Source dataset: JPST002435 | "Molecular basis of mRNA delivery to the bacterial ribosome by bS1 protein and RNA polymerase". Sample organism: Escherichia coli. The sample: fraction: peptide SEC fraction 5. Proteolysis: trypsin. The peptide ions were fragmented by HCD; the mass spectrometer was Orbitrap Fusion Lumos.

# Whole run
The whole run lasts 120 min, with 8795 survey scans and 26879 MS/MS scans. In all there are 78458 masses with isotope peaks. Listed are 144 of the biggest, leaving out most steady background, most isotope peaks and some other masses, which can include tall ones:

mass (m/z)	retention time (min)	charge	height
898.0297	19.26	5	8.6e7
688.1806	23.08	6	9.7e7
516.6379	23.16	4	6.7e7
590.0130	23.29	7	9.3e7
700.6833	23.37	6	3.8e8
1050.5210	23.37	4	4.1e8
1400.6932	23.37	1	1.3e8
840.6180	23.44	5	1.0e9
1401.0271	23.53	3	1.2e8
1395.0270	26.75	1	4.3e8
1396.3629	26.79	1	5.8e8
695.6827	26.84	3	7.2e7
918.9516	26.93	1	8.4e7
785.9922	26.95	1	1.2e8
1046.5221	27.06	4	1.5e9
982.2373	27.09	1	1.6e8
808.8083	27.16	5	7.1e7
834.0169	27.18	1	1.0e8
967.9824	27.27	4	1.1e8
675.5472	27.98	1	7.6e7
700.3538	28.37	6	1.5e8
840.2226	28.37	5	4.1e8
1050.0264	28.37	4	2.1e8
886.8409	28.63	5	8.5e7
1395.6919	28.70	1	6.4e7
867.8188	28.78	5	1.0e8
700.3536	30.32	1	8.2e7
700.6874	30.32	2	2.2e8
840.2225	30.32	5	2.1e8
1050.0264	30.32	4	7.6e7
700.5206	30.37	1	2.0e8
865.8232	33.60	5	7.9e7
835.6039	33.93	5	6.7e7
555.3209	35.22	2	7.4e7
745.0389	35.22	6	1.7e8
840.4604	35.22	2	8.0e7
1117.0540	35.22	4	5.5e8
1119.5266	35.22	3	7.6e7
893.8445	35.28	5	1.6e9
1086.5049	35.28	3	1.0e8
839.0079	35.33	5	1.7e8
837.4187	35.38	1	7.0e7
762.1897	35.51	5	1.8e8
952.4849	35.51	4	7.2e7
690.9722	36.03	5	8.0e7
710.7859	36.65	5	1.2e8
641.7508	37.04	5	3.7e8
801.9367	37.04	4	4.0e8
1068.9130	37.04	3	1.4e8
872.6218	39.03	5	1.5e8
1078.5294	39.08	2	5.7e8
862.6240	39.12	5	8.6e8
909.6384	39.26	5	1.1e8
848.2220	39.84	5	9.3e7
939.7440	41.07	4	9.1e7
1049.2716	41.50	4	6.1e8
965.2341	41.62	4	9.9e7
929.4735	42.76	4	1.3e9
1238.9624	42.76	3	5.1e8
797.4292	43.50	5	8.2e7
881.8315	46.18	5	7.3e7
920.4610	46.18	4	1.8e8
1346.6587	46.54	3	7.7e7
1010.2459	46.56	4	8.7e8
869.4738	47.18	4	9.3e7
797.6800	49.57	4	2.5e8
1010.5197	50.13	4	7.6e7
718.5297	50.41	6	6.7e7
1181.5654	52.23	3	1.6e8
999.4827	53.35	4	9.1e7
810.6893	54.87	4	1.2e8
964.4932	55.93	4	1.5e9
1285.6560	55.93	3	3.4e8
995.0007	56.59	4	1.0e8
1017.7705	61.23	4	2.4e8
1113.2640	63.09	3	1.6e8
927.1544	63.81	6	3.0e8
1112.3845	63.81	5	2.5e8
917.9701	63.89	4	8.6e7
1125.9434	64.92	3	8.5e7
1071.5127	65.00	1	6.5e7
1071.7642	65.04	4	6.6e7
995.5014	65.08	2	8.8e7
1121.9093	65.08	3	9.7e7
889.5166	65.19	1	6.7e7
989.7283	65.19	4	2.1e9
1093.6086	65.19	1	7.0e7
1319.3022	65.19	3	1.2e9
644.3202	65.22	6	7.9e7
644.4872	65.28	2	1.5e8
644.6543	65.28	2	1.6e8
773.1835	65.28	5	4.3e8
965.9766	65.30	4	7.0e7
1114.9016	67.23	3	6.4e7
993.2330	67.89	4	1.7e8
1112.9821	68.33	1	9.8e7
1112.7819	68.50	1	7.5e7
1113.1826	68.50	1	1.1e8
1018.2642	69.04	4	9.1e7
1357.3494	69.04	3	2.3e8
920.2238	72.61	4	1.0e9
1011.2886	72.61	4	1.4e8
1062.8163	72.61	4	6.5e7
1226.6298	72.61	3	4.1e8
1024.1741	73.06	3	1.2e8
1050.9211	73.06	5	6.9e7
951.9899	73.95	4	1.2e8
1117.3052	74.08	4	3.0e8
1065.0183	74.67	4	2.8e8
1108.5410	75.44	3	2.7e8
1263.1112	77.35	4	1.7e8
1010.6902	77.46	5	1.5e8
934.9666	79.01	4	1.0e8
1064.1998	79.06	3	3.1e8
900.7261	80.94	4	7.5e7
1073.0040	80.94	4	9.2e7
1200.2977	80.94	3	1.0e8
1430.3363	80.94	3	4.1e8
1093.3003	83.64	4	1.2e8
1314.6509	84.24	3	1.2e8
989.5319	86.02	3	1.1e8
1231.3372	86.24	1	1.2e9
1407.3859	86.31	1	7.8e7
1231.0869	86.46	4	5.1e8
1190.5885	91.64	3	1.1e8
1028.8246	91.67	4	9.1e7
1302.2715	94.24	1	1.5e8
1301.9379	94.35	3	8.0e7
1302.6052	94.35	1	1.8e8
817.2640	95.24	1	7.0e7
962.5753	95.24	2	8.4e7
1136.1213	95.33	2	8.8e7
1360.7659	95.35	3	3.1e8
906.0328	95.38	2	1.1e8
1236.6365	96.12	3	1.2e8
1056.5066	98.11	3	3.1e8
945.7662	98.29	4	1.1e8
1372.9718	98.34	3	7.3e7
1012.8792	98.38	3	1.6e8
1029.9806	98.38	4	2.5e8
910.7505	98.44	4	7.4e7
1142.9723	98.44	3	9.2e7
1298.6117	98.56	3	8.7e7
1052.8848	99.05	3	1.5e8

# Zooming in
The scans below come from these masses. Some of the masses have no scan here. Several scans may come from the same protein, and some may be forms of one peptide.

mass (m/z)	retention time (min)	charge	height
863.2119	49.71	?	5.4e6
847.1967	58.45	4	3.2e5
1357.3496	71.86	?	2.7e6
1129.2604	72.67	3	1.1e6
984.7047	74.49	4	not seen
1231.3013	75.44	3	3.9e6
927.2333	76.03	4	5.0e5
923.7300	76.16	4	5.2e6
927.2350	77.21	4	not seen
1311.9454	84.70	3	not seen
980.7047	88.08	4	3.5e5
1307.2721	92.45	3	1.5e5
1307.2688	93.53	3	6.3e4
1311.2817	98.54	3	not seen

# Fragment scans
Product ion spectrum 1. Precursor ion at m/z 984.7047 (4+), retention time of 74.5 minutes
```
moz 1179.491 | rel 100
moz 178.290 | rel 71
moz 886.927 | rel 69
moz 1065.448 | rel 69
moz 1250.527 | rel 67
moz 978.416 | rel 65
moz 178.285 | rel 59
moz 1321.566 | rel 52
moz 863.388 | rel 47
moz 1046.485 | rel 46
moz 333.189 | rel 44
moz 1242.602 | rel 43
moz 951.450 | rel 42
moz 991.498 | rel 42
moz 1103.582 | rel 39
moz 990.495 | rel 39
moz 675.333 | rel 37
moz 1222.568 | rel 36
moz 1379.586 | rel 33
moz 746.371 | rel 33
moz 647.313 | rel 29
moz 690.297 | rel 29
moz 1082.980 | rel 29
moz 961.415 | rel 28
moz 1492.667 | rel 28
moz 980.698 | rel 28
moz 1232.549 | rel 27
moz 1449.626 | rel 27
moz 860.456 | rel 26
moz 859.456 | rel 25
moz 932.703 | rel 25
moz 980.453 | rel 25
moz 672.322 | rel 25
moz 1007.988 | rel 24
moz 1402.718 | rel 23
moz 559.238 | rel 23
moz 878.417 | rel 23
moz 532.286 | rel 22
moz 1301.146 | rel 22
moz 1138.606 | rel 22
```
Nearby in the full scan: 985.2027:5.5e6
Suggested sequence: LSNDELNM[Oxidation]LGEM[Oxidation]IGEQDIEPLLQAANSDSEDAQSAR
Confidence: 99%
Source protein: RNA polymerase-associated protein RapA (rapA, P60241)
Labelled peaks: y3 333.189 | y5 532.286 | y6 647.313 | y8 863.388 | y9 978.416 | y10 1065.448 | y11 1179.491 | y12 1250.527 | y13 1321.566 | y14 1449.626 | y17^2 886.927 | y18^2 951.450 | y19^2 1007.988 | y23^2 1222.568 | b5 559.238 | b6 672.322 | b9 1046.485 | b11 1232.549 | b12 1379.586 | b13 1492.667 | y17-NH3^2 878.417 | precursor-NH3^4 980.453 | precursor-NH3^4 M+1 980.698

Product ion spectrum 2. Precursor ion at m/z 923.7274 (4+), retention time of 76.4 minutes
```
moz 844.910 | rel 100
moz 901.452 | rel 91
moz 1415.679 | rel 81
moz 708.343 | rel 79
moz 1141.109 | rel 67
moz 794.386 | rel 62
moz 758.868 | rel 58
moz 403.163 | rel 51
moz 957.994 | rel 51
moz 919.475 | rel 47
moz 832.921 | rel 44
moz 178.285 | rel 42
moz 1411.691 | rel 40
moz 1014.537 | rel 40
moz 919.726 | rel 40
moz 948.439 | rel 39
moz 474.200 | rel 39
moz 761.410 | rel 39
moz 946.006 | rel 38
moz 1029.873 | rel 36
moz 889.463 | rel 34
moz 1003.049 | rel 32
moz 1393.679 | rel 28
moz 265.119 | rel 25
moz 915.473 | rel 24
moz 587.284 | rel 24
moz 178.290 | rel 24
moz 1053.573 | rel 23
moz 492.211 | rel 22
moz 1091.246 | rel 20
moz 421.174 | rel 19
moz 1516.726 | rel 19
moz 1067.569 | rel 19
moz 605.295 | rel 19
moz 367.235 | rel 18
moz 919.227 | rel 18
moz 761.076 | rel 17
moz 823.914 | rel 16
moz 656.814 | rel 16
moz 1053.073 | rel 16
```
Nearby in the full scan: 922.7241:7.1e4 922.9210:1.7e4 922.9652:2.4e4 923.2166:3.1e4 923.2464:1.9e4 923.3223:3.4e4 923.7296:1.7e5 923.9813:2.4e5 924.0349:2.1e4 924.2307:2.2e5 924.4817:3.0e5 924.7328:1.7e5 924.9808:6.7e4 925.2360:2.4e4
Suggested sequence: EYQAIEQLAEHVPGVLLLTATPEQLGME[Methyl]SHFAR
Confidence: 35%
Source protein: RNA polymerase-associated protein RapA (rapA, P60241), if the peptide is right
Labelled peaks: y8 948.439 | y12 1415.679 | y12^2 708.343 | y13 1516.726 | y13^2 758.868 | y14^2 794.386 | y15^2 844.910 | y16^2 901.452 | y17^2 957.994 | y18^2 1014.537 | y21^2 1141.109 | y21^3 761.076 | y28^3 1029.873 | y29^3 1067.569 | y30^3 1091.246 | b3 421.174 | b4 492.211 | b5 605.295 | b11^2 656.814 | b12 1411.691 | b15^2 832.921 | b16^2 889.463 | b17^2 946.006 | b19^2 1053.073 | b3-H2O 403.163 | b4-H2O 474.200 | b5-H2O 587.284 | b12-H2O 1393.679 | b15-H2O^2 823.914 | a2 265.119 | precursor-H2O^4 919.227 | precursor-NH3^4 919.475 | internal-PGVL 367.235 | y21^3 M+1 761.410 | precursor-NH3^4 M+1 919.726 | b19^2 M+1 1053.573

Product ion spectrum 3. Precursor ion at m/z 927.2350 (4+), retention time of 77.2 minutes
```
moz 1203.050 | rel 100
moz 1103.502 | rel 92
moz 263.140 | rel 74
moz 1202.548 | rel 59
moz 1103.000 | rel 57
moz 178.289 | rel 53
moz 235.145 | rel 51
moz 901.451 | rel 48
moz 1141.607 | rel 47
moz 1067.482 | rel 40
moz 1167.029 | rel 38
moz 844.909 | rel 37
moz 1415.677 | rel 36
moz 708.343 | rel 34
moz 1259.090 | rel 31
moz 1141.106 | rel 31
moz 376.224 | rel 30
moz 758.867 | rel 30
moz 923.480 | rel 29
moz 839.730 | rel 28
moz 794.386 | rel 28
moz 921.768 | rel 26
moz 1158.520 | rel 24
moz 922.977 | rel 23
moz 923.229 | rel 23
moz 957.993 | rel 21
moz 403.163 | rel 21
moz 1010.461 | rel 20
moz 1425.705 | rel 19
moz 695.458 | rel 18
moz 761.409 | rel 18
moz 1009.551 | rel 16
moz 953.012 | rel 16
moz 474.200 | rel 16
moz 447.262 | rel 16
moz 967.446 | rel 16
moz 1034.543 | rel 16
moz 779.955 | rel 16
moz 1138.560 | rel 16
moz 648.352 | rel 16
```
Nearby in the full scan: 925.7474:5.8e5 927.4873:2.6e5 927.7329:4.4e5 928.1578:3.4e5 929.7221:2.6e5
Suggested sequence: EYQAIE[Methyl]QLAEHVPGVLLLTATPE[Methyl]QLGMESHFAR
Confidence: 10%
Could also be: EYQAIEQLAE[Methyl]HVPGVLLLTATPE[Methyl]QLGMESHFAR 10%; EYQAIE[Methyl]QLAEHVPGVLLLTATPEQLGME[Methyl]SHFAR 10%; EYQAIEQLAE[Methyl]HVPGVLLLTATPEQLGME[Methyl]SHFAR 10%
The peaks do not settle the modification site.
Source protein: RNA polymerase-associated protein RapA (rapA, P60241), if the peptide is right
Labelled peaks under the best match: y12 1415.677 | y12^2 708.343 | y13^2 758.867 | y14^2 794.386 | y15^2 844.909 | y16^2 901.451 | y17^2 957.993 | y21^2 1141.106 | y28^3 1034.543 | b12 1425.705 | b17^2 953.012 | b18^2 1009.551 | b3-H2O 403.163 | b4-H2O 474.200 | precursor-NH3^4 922.977 | precursor-NH3^4 M+1 923.229 | precursor-NH3^4 M+2 923.480 | y21^2 M+1 1141.607

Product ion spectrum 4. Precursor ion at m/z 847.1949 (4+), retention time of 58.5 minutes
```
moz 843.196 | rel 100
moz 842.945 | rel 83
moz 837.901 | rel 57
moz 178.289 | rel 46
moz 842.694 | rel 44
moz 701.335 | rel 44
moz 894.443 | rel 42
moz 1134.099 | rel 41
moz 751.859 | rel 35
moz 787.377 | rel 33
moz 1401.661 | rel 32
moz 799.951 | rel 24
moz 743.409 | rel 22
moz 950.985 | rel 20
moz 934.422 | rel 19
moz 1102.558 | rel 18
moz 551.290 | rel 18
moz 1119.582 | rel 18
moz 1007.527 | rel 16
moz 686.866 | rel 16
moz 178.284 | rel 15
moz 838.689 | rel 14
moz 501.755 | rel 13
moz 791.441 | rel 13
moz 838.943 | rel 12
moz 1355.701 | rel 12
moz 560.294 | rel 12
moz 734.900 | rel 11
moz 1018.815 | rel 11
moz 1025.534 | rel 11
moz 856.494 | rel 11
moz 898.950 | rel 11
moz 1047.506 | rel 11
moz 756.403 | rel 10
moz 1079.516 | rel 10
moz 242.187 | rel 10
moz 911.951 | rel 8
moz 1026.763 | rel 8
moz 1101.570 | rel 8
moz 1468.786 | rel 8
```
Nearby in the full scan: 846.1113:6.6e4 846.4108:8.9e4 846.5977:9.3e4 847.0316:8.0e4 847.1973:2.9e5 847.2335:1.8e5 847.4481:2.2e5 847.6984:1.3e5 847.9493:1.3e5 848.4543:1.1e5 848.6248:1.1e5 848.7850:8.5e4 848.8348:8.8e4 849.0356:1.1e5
Suggested sequence: QAIEQLAEHVPGVLLLTATPEQLGMESHFAR
Confidence: 90%
Source protein: RNA polymerase-associated protein RapA (rapA, P60241)
Labelled peaks: y8 934.422 | y9 1047.506 | y12 1401.661 | y12^2 701.335 | y13^2 751.859 | y14^2 787.377 | y15^2 837.901 | y16^2 894.443 | y17^2 950.985 | y18^2 1007.527 | y21^2 1134.099 | y21^3 756.403 | b10 1119.582 | b10^2 560.294 | b13^2 686.866 | b14^2 743.409 | b15^2 799.951 | b16^2 856.494 | b9-H2O^2 501.755 | b10-H2O 1101.570 | b10-NH3 1102.558 | b10-H2O^2 551.290 | b13-NH3 1355.701 | b14-NH3 1468.786 | b14-NH3^2 734.900 | b15-NH3^2 791.441 | precursor-H2O^4 842.694 | precursor-NH3^4 842.945 | precursor-NH3^4 M+1 843.196

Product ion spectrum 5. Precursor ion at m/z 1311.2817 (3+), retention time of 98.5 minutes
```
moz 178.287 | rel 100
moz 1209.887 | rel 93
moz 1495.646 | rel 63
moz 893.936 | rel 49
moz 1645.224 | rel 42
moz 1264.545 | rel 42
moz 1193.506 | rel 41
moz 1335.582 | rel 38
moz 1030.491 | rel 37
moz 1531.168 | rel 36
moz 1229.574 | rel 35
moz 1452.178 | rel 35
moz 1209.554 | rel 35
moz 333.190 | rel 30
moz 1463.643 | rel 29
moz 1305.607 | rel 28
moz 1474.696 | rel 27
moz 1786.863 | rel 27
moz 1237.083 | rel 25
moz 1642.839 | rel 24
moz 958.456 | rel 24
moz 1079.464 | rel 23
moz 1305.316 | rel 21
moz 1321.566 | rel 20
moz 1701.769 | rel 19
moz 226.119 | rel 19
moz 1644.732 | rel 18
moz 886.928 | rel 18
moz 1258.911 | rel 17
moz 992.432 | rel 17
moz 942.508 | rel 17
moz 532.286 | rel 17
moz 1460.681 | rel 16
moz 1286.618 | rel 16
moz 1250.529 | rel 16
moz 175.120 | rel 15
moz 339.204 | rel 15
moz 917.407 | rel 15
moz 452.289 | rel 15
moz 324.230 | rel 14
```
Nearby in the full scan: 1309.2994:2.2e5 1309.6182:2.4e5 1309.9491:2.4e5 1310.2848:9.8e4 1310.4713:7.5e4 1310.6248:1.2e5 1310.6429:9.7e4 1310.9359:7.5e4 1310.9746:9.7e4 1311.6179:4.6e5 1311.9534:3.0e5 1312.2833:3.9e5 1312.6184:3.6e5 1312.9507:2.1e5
Suggested sequence: unknown

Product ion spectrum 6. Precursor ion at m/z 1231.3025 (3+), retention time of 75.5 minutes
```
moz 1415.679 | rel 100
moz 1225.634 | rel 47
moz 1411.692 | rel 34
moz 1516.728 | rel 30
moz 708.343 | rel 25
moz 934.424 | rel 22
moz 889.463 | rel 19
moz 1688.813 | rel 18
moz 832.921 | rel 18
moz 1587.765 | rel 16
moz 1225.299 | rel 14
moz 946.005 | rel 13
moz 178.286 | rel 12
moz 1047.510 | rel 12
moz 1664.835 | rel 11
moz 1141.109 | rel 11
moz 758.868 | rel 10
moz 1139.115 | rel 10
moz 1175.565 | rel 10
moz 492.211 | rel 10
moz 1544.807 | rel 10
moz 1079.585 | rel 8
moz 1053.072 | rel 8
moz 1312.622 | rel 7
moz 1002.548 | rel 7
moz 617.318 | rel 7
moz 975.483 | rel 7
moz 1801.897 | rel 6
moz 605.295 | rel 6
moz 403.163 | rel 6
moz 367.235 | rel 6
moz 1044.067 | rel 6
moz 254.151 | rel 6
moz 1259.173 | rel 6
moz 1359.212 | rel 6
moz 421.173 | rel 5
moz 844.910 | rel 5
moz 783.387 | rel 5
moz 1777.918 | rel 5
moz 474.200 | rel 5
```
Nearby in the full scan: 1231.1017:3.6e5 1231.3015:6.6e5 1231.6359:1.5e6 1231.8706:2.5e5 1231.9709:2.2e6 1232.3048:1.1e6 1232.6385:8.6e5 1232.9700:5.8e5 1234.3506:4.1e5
Suggested sequence: EYQAIEQLAEHVPGVLLLTATPE[Methyl]QLGMESHFAR
Confidence: 85%
Source protein: RNA polymerase-associated protein RapA (rapA, P60241)
Labelled peaks: y5 617.318 | y8 934.424 | y9 1047.510 | y12 1415.679 | y12^2 708.343 | y13 1516.728 | y13^2 758.868 | y14 1587.765 | y15 1688.813 | y15^2 844.910 | y16 1801.897 | y21^2 1141.109 | y25^2 1359.212 | b3 421.173 | b4 492.211 | b5 605.295 | b8 975.483 | b10 1175.565 | b11 1312.622 | b12 1411.692 | b14^2 783.387 | b15 1664.835 | b15^2 832.921 | b16 1777.918 | b16^2 889.463 | b17^2 946.005 | b18^2 1002.548 | b19^2 1053.072 | b21^2 1139.115 | b23^2 1259.173 | b3-H2O 403.163 | b4-H2O 474.200 | b19-H2O^2 1044.067 | b20-H2O^2 1079.585 | precursor-H2O^3 1225.299 | precursor-NH3^3 1225.634 | internal-VPG 254.151 | internal-PGVL 367.235

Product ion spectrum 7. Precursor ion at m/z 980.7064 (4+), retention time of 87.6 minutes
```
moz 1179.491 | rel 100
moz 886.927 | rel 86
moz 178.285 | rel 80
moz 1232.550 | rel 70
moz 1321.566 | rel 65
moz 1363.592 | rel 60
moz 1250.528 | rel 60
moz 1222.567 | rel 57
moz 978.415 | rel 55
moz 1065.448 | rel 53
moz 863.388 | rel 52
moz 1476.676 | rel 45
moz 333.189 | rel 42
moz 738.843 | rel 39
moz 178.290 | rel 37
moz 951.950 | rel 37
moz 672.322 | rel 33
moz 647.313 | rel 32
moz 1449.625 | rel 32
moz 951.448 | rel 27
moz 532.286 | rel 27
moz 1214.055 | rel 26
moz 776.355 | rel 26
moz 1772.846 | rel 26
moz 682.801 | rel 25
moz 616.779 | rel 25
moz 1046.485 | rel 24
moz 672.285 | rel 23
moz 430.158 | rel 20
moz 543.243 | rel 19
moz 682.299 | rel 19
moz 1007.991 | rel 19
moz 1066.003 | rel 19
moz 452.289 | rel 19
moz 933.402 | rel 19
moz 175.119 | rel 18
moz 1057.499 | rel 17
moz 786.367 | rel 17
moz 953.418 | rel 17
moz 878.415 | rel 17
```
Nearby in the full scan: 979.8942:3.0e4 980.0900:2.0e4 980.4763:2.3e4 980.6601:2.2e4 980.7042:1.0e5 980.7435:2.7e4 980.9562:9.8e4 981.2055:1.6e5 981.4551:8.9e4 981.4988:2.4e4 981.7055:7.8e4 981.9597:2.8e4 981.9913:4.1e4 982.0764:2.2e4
Compared with scan 1, this peptide measures about 15.99 Da lighter. The peaks in common include scan 1's y11, y12, y13, y14, y17^2, y18^2, y19^2 and y23^2. Moved by the same mass: scan 1's b12 to 1363.592, b13 to 1476.676.
Suggested sequence: LSNDELNM[Oxidation]LGEMIGEQDIEPLLQAANSDSEDAQSAR
Confidence: 99%
Source protein: RNA polymerase-associated protein RapA (rapA, P60241)
Labelled peaks: y1 175.119 | y3 333.189 | y5 532.286 | y6 647.313 | y7 776.355 | y8 863.388 | y9 978.415 | y10 1065.448 | y11 1179.491 | y12 1250.528 | y13 1321.566 | y14 1449.625 | y17 1772.846 | y17^2 886.927 | y18^2 951.448 | y19^2 1007.991 | y23^2 1222.567 | b6 672.322 | b7 786.367 | b8 933.402 | b9 1046.485 | b11 1232.550 | b12 1363.592 | b13 1476.676 | y17-NH3^2 878.415 | y23-NH3^2 1214.055 | internal-GEQD 430.158 | internal-PLLQ 452.289 | y18^2 M+1 951.950

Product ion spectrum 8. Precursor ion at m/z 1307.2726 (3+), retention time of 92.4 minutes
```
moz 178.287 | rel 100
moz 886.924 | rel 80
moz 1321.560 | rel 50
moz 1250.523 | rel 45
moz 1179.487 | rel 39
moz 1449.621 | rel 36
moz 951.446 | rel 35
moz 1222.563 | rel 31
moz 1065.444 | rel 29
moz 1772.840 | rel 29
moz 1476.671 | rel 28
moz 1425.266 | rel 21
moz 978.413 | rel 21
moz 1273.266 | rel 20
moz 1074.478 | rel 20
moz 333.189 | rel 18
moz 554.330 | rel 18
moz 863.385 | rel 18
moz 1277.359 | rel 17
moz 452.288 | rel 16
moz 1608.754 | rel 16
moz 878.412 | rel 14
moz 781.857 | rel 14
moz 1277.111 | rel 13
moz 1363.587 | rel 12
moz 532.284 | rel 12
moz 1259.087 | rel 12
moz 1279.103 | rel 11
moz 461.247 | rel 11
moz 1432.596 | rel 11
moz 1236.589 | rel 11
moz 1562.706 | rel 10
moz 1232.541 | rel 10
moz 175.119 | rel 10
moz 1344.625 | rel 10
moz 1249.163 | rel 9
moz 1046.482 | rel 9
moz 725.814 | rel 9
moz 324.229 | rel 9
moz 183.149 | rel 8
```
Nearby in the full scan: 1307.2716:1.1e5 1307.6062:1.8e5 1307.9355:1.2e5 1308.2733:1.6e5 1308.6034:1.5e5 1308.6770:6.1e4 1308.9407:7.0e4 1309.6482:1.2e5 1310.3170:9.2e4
Same neutral mass as scan 7, in a different charge state, but 5 min later. Recurring here: that scan's y11, y12, y13, y14, y17, y17^2, y18^2 and y23^2.
Suggested sequence: LSNDELNM[Oxidation]LGEMIGEQDIEPLLQAANSDSEDAQSAR
Confidence: 99%
Source protein: RNA polymerase-associated protein RapA (rapA, P60241)
Labelled peaks: y1 175.119 | y3 333.189 | y4 461.247 | y5 532.284 | y8 863.385 | y9 978.413 | y10 1065.444 | y11 1179.487 | y12 1250.523 | y13 1321.560 | y14 1449.621 | y15 1562.706 | y15^2 781.857 | y17 1772.840 | y17^2 886.924 | y18^2 951.446 | y23^2 1222.563 | y24^2 1279.103 | y25^2 1344.625 | b9 1046.482 | b11 1232.541 | b12 1363.587 | b13 1476.671 | y14-NH3 1432.596 | y17-NH3^2 878.412 | internal-PLL 324.229 | internal-PLLQ 452.288

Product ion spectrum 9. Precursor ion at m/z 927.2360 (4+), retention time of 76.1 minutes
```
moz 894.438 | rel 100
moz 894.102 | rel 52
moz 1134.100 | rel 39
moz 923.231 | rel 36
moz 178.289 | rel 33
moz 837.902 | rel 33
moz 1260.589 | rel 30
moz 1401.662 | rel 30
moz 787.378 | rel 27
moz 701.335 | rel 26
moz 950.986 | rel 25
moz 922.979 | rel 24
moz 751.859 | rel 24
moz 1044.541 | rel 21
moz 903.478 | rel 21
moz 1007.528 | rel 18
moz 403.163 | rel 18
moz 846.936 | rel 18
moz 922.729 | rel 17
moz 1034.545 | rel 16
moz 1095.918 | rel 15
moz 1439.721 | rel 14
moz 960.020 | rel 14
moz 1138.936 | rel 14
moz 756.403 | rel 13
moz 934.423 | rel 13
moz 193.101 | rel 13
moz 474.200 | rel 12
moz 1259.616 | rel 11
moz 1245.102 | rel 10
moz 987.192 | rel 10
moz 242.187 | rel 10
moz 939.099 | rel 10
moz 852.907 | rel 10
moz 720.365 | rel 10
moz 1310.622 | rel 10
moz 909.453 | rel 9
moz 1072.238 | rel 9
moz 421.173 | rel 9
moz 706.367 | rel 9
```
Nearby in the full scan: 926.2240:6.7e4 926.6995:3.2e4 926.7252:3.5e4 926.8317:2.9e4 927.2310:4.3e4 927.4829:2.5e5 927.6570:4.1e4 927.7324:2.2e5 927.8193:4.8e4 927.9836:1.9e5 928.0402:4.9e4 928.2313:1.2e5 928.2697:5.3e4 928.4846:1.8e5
Suggested sequence: EYQAIE[Methyl]QLAE[Methyl]HVPGVLLLTATPEQLGMESHFAR
Confidence: 35%
Source protein: RNA polymerase-associated protein RapA (rapA, P60241), if the peptide is right
Labelled peaks: y8 934.423 | y12 1401.662 | y12^2 701.335 | y13^2 751.859 | y14^2 787.378 | y15^2 837.902 | y16^2 894.438 | y17^2 950.986 | y18^2 1007.528 | y21^2 1134.100 | y21^3 756.403 | y28^3 1034.545 | y29^3 1072.238 | y30^3 1095.918 | b3 421.173 | b12 1439.721 | b12^2 720.365 | b15^2 846.936 | b16^2 903.478 | b17^2 960.020 | b3-H2O 403.163 | b4-H2O 474.200 | precursor-H2O^4 922.729 | precursor-NH3^4 922.979 | precursor-NH3^4 M+1 923.231

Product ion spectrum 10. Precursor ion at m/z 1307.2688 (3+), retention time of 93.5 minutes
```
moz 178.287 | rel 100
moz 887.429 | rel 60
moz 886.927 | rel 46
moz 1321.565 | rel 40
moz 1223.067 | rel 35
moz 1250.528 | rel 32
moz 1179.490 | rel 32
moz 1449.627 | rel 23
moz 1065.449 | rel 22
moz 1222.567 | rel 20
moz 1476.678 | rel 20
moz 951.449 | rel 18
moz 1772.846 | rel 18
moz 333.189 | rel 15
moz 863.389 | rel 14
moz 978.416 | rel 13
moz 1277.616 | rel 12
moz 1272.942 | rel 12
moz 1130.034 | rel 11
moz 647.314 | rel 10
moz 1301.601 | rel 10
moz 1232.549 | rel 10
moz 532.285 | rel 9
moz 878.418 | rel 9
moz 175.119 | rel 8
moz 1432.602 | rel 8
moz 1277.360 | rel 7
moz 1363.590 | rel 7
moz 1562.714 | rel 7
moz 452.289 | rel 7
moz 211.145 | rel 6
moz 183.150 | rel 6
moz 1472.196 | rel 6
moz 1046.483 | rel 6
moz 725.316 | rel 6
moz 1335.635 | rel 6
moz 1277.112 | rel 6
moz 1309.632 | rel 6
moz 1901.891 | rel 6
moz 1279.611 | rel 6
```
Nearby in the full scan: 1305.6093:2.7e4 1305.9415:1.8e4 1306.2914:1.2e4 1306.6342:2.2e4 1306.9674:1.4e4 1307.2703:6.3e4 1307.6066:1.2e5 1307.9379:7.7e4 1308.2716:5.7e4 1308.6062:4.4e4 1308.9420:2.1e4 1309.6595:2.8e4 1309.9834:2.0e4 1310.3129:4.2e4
The same precursor as scan 8. Shared peaks include scan 8's y12, y13, y14, y15, y17, y17^2, y18^2 and y23^2.
Suggested sequence: LSNDELNM[Oxidation]LGEMIGEQDIEPLLQAANSDSEDAQSAR
Confidence: 99%
Source protein: RNA polymerase-associated protein RapA (rapA, P60241)
Labelled peaks: y1 175.119 | y3 333.189 | y5 532.285 | y6 647.314 | y8 863.389 | y9 978.416 | y10 1065.449 | y11 1179.490 | y12 1250.528 | y13 1321.565 | y14 1449.627 | y14^2 725.316 | y15 1562.714 | y17 1772.846 | y17^2 886.927 | y18 1901.891 | y18^2 951.449 | y23^2 1222.567 | b9 1046.483 | b11 1232.549 | b12 1363.590 | b13 1476.678 | y14-NH3 1432.602 | y17-NH3^2 878.418 | y25-H2O^2 1335.635 | precursor-NH3^3 1301.601 | internal-PL-CO 183.150 | internal-PL 211.145 | internal-PLLQ 452.289 | y17^2 M+1 887.429 | y23^2 M+1 1223.067

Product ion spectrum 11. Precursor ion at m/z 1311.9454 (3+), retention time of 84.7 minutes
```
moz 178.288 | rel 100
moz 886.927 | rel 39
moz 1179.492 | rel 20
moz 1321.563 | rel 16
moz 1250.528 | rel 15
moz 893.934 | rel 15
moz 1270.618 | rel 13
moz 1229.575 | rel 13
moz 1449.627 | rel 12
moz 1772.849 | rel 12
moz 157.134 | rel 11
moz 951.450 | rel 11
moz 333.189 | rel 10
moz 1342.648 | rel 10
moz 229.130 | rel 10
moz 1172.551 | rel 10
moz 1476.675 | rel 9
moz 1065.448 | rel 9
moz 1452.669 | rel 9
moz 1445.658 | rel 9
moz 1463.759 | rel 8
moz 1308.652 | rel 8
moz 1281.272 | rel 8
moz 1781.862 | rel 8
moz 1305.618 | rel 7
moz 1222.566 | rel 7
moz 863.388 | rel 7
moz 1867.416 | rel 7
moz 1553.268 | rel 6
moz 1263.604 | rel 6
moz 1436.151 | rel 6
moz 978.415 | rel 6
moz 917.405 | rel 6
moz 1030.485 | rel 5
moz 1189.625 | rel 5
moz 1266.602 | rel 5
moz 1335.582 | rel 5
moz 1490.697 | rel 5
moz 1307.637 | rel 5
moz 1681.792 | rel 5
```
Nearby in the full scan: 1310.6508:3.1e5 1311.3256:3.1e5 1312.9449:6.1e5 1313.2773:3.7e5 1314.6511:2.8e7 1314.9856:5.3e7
Suggested sequence: LSNDELNMLGEM[Oxidation]IGE[Methyl]QDIEPLLQAANSDSEDAQSAR
Confidence: 15%
Could also be: LSNDELNMLGE[Methyl]M[Oxidation]IGEQDIEPLLQAANSDSEDAQSAR 10%; LSNDELNMLGEM[Oxidation]IGEQD[Methyl]IEPLLQAANSDSEDAQSAR 5%
The peaks do not settle the modification site.
Source protein: RNA polymerase-associated protein RapA (rapA, P60241), if the peptide is right
Labelled peaks under the best match: y3 333.189 | y8 863.388 | y9 978.415 | y10 1065.448 | y11 1179.492 | y12 1250.528 | y13 1321.563 | y14 1449.627 | y17 1772.849 | y17^2 886.927 | y18^2 951.450 | y23^2 1229.575 | y27^2 1452.669 | b8 917.405 | b9 1030.485 | b13 1476.675 | y2-NH3 229.130

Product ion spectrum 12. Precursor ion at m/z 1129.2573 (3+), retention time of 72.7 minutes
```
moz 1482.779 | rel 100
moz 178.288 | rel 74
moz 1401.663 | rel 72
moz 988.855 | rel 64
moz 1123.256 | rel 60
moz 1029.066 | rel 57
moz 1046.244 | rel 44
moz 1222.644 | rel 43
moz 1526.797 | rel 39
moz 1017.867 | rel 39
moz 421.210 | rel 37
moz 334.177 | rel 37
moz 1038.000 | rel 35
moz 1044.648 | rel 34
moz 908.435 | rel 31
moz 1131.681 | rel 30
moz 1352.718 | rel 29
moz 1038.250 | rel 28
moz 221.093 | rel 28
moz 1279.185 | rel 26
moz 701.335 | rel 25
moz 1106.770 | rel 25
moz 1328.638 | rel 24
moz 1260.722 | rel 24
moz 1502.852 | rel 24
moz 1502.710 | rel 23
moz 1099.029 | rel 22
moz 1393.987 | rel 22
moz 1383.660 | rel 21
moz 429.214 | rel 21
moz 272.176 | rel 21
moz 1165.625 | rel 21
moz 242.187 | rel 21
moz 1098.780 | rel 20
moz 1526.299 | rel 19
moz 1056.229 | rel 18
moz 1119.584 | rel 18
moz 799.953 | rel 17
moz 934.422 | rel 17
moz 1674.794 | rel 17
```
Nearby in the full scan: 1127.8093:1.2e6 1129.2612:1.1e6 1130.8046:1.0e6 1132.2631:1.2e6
The same neutral mass as scan 4, in a different charge state, but 14 min later. The peaks in common include scan 4's b10, b15^2, y8, y12 and y12^2.
Suggested sequence: QAIEQLAEHVPGVLLLTATPEQLGMESHFAR
Confidence: 60%
Source protein: RNA polymerase-associated protein RapA (rapA, P60241), if the peptide is right
Labelled peaks: y8 934.422 | y12 1401.663 | y12^2 701.335 | y13 1502.710 | y15 1674.794 | b10 1119.584 | b15^2 799.953 | y12-H2O 1383.660 | precursor-H2O^3 1123.256

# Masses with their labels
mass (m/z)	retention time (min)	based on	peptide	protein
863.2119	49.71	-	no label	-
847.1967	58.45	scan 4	QAIEQLAEHVPGVLLLTATPEQLGMESHFAR	rapA
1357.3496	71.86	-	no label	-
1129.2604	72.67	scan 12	QAIEQLAEHVPGVLLLTATPEQLGMESHFAR (uncertain)	rapA, if the peptide is right
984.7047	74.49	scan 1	LSNDELNM[Oxidation]LGEM[Oxidation]IGEQDIEPLLQAANSDSEDAQSAR	rapA
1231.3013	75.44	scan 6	EYQAIEQLAEHVPGVLLLTATPE[Methyl]QLGMESHFAR	rapA
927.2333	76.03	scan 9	EYQAIE[Methyl]QLAE[Methyl]HVPGVLLLTATPEQLGMESHFAR (only a guess)	rapA, if the peptide is right
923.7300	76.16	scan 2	EYQAIEQLAEHVPGVLLLTATPEQLGME[Methyl]SHFAR (only a guess)	rapA, if the peptide is right
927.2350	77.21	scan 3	EYQAIE[Methyl]QLAEHVPGVLLLTATPE[Methyl]QLGMESHFAR (only a guess)	rapA, if the peptide is right
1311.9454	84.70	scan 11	LSNDELNMLGEM[Oxidation]IGE[Methyl]QDIEPLLQAANSDSEDAQSAR (only a guess)	rapA, if the peptide is right
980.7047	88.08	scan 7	LSNDELNM[Oxidation]LGEMIGEQDIEPLLQAANSDSEDAQSAR	rapA
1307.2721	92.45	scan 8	LSNDELNM[Oxidation]LGEMIGEQDIEPLLQAANSDSEDAQSAR	rapA
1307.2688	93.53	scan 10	LSNDELNM[Oxidation]LGEMIGEQDIEPLLQAANSDSEDAQSAR	rapA
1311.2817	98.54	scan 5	no label	-

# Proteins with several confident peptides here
- Scans 1, 4, 6, 7, 8 and 10: 3 peptides of RNA polymerase-associated protein RapA (rapA, P60241). These scans cover residues 295-327 and 365-400 of its 968 residues. Scans 2, 3, 9, 11 and 12 may belong here too.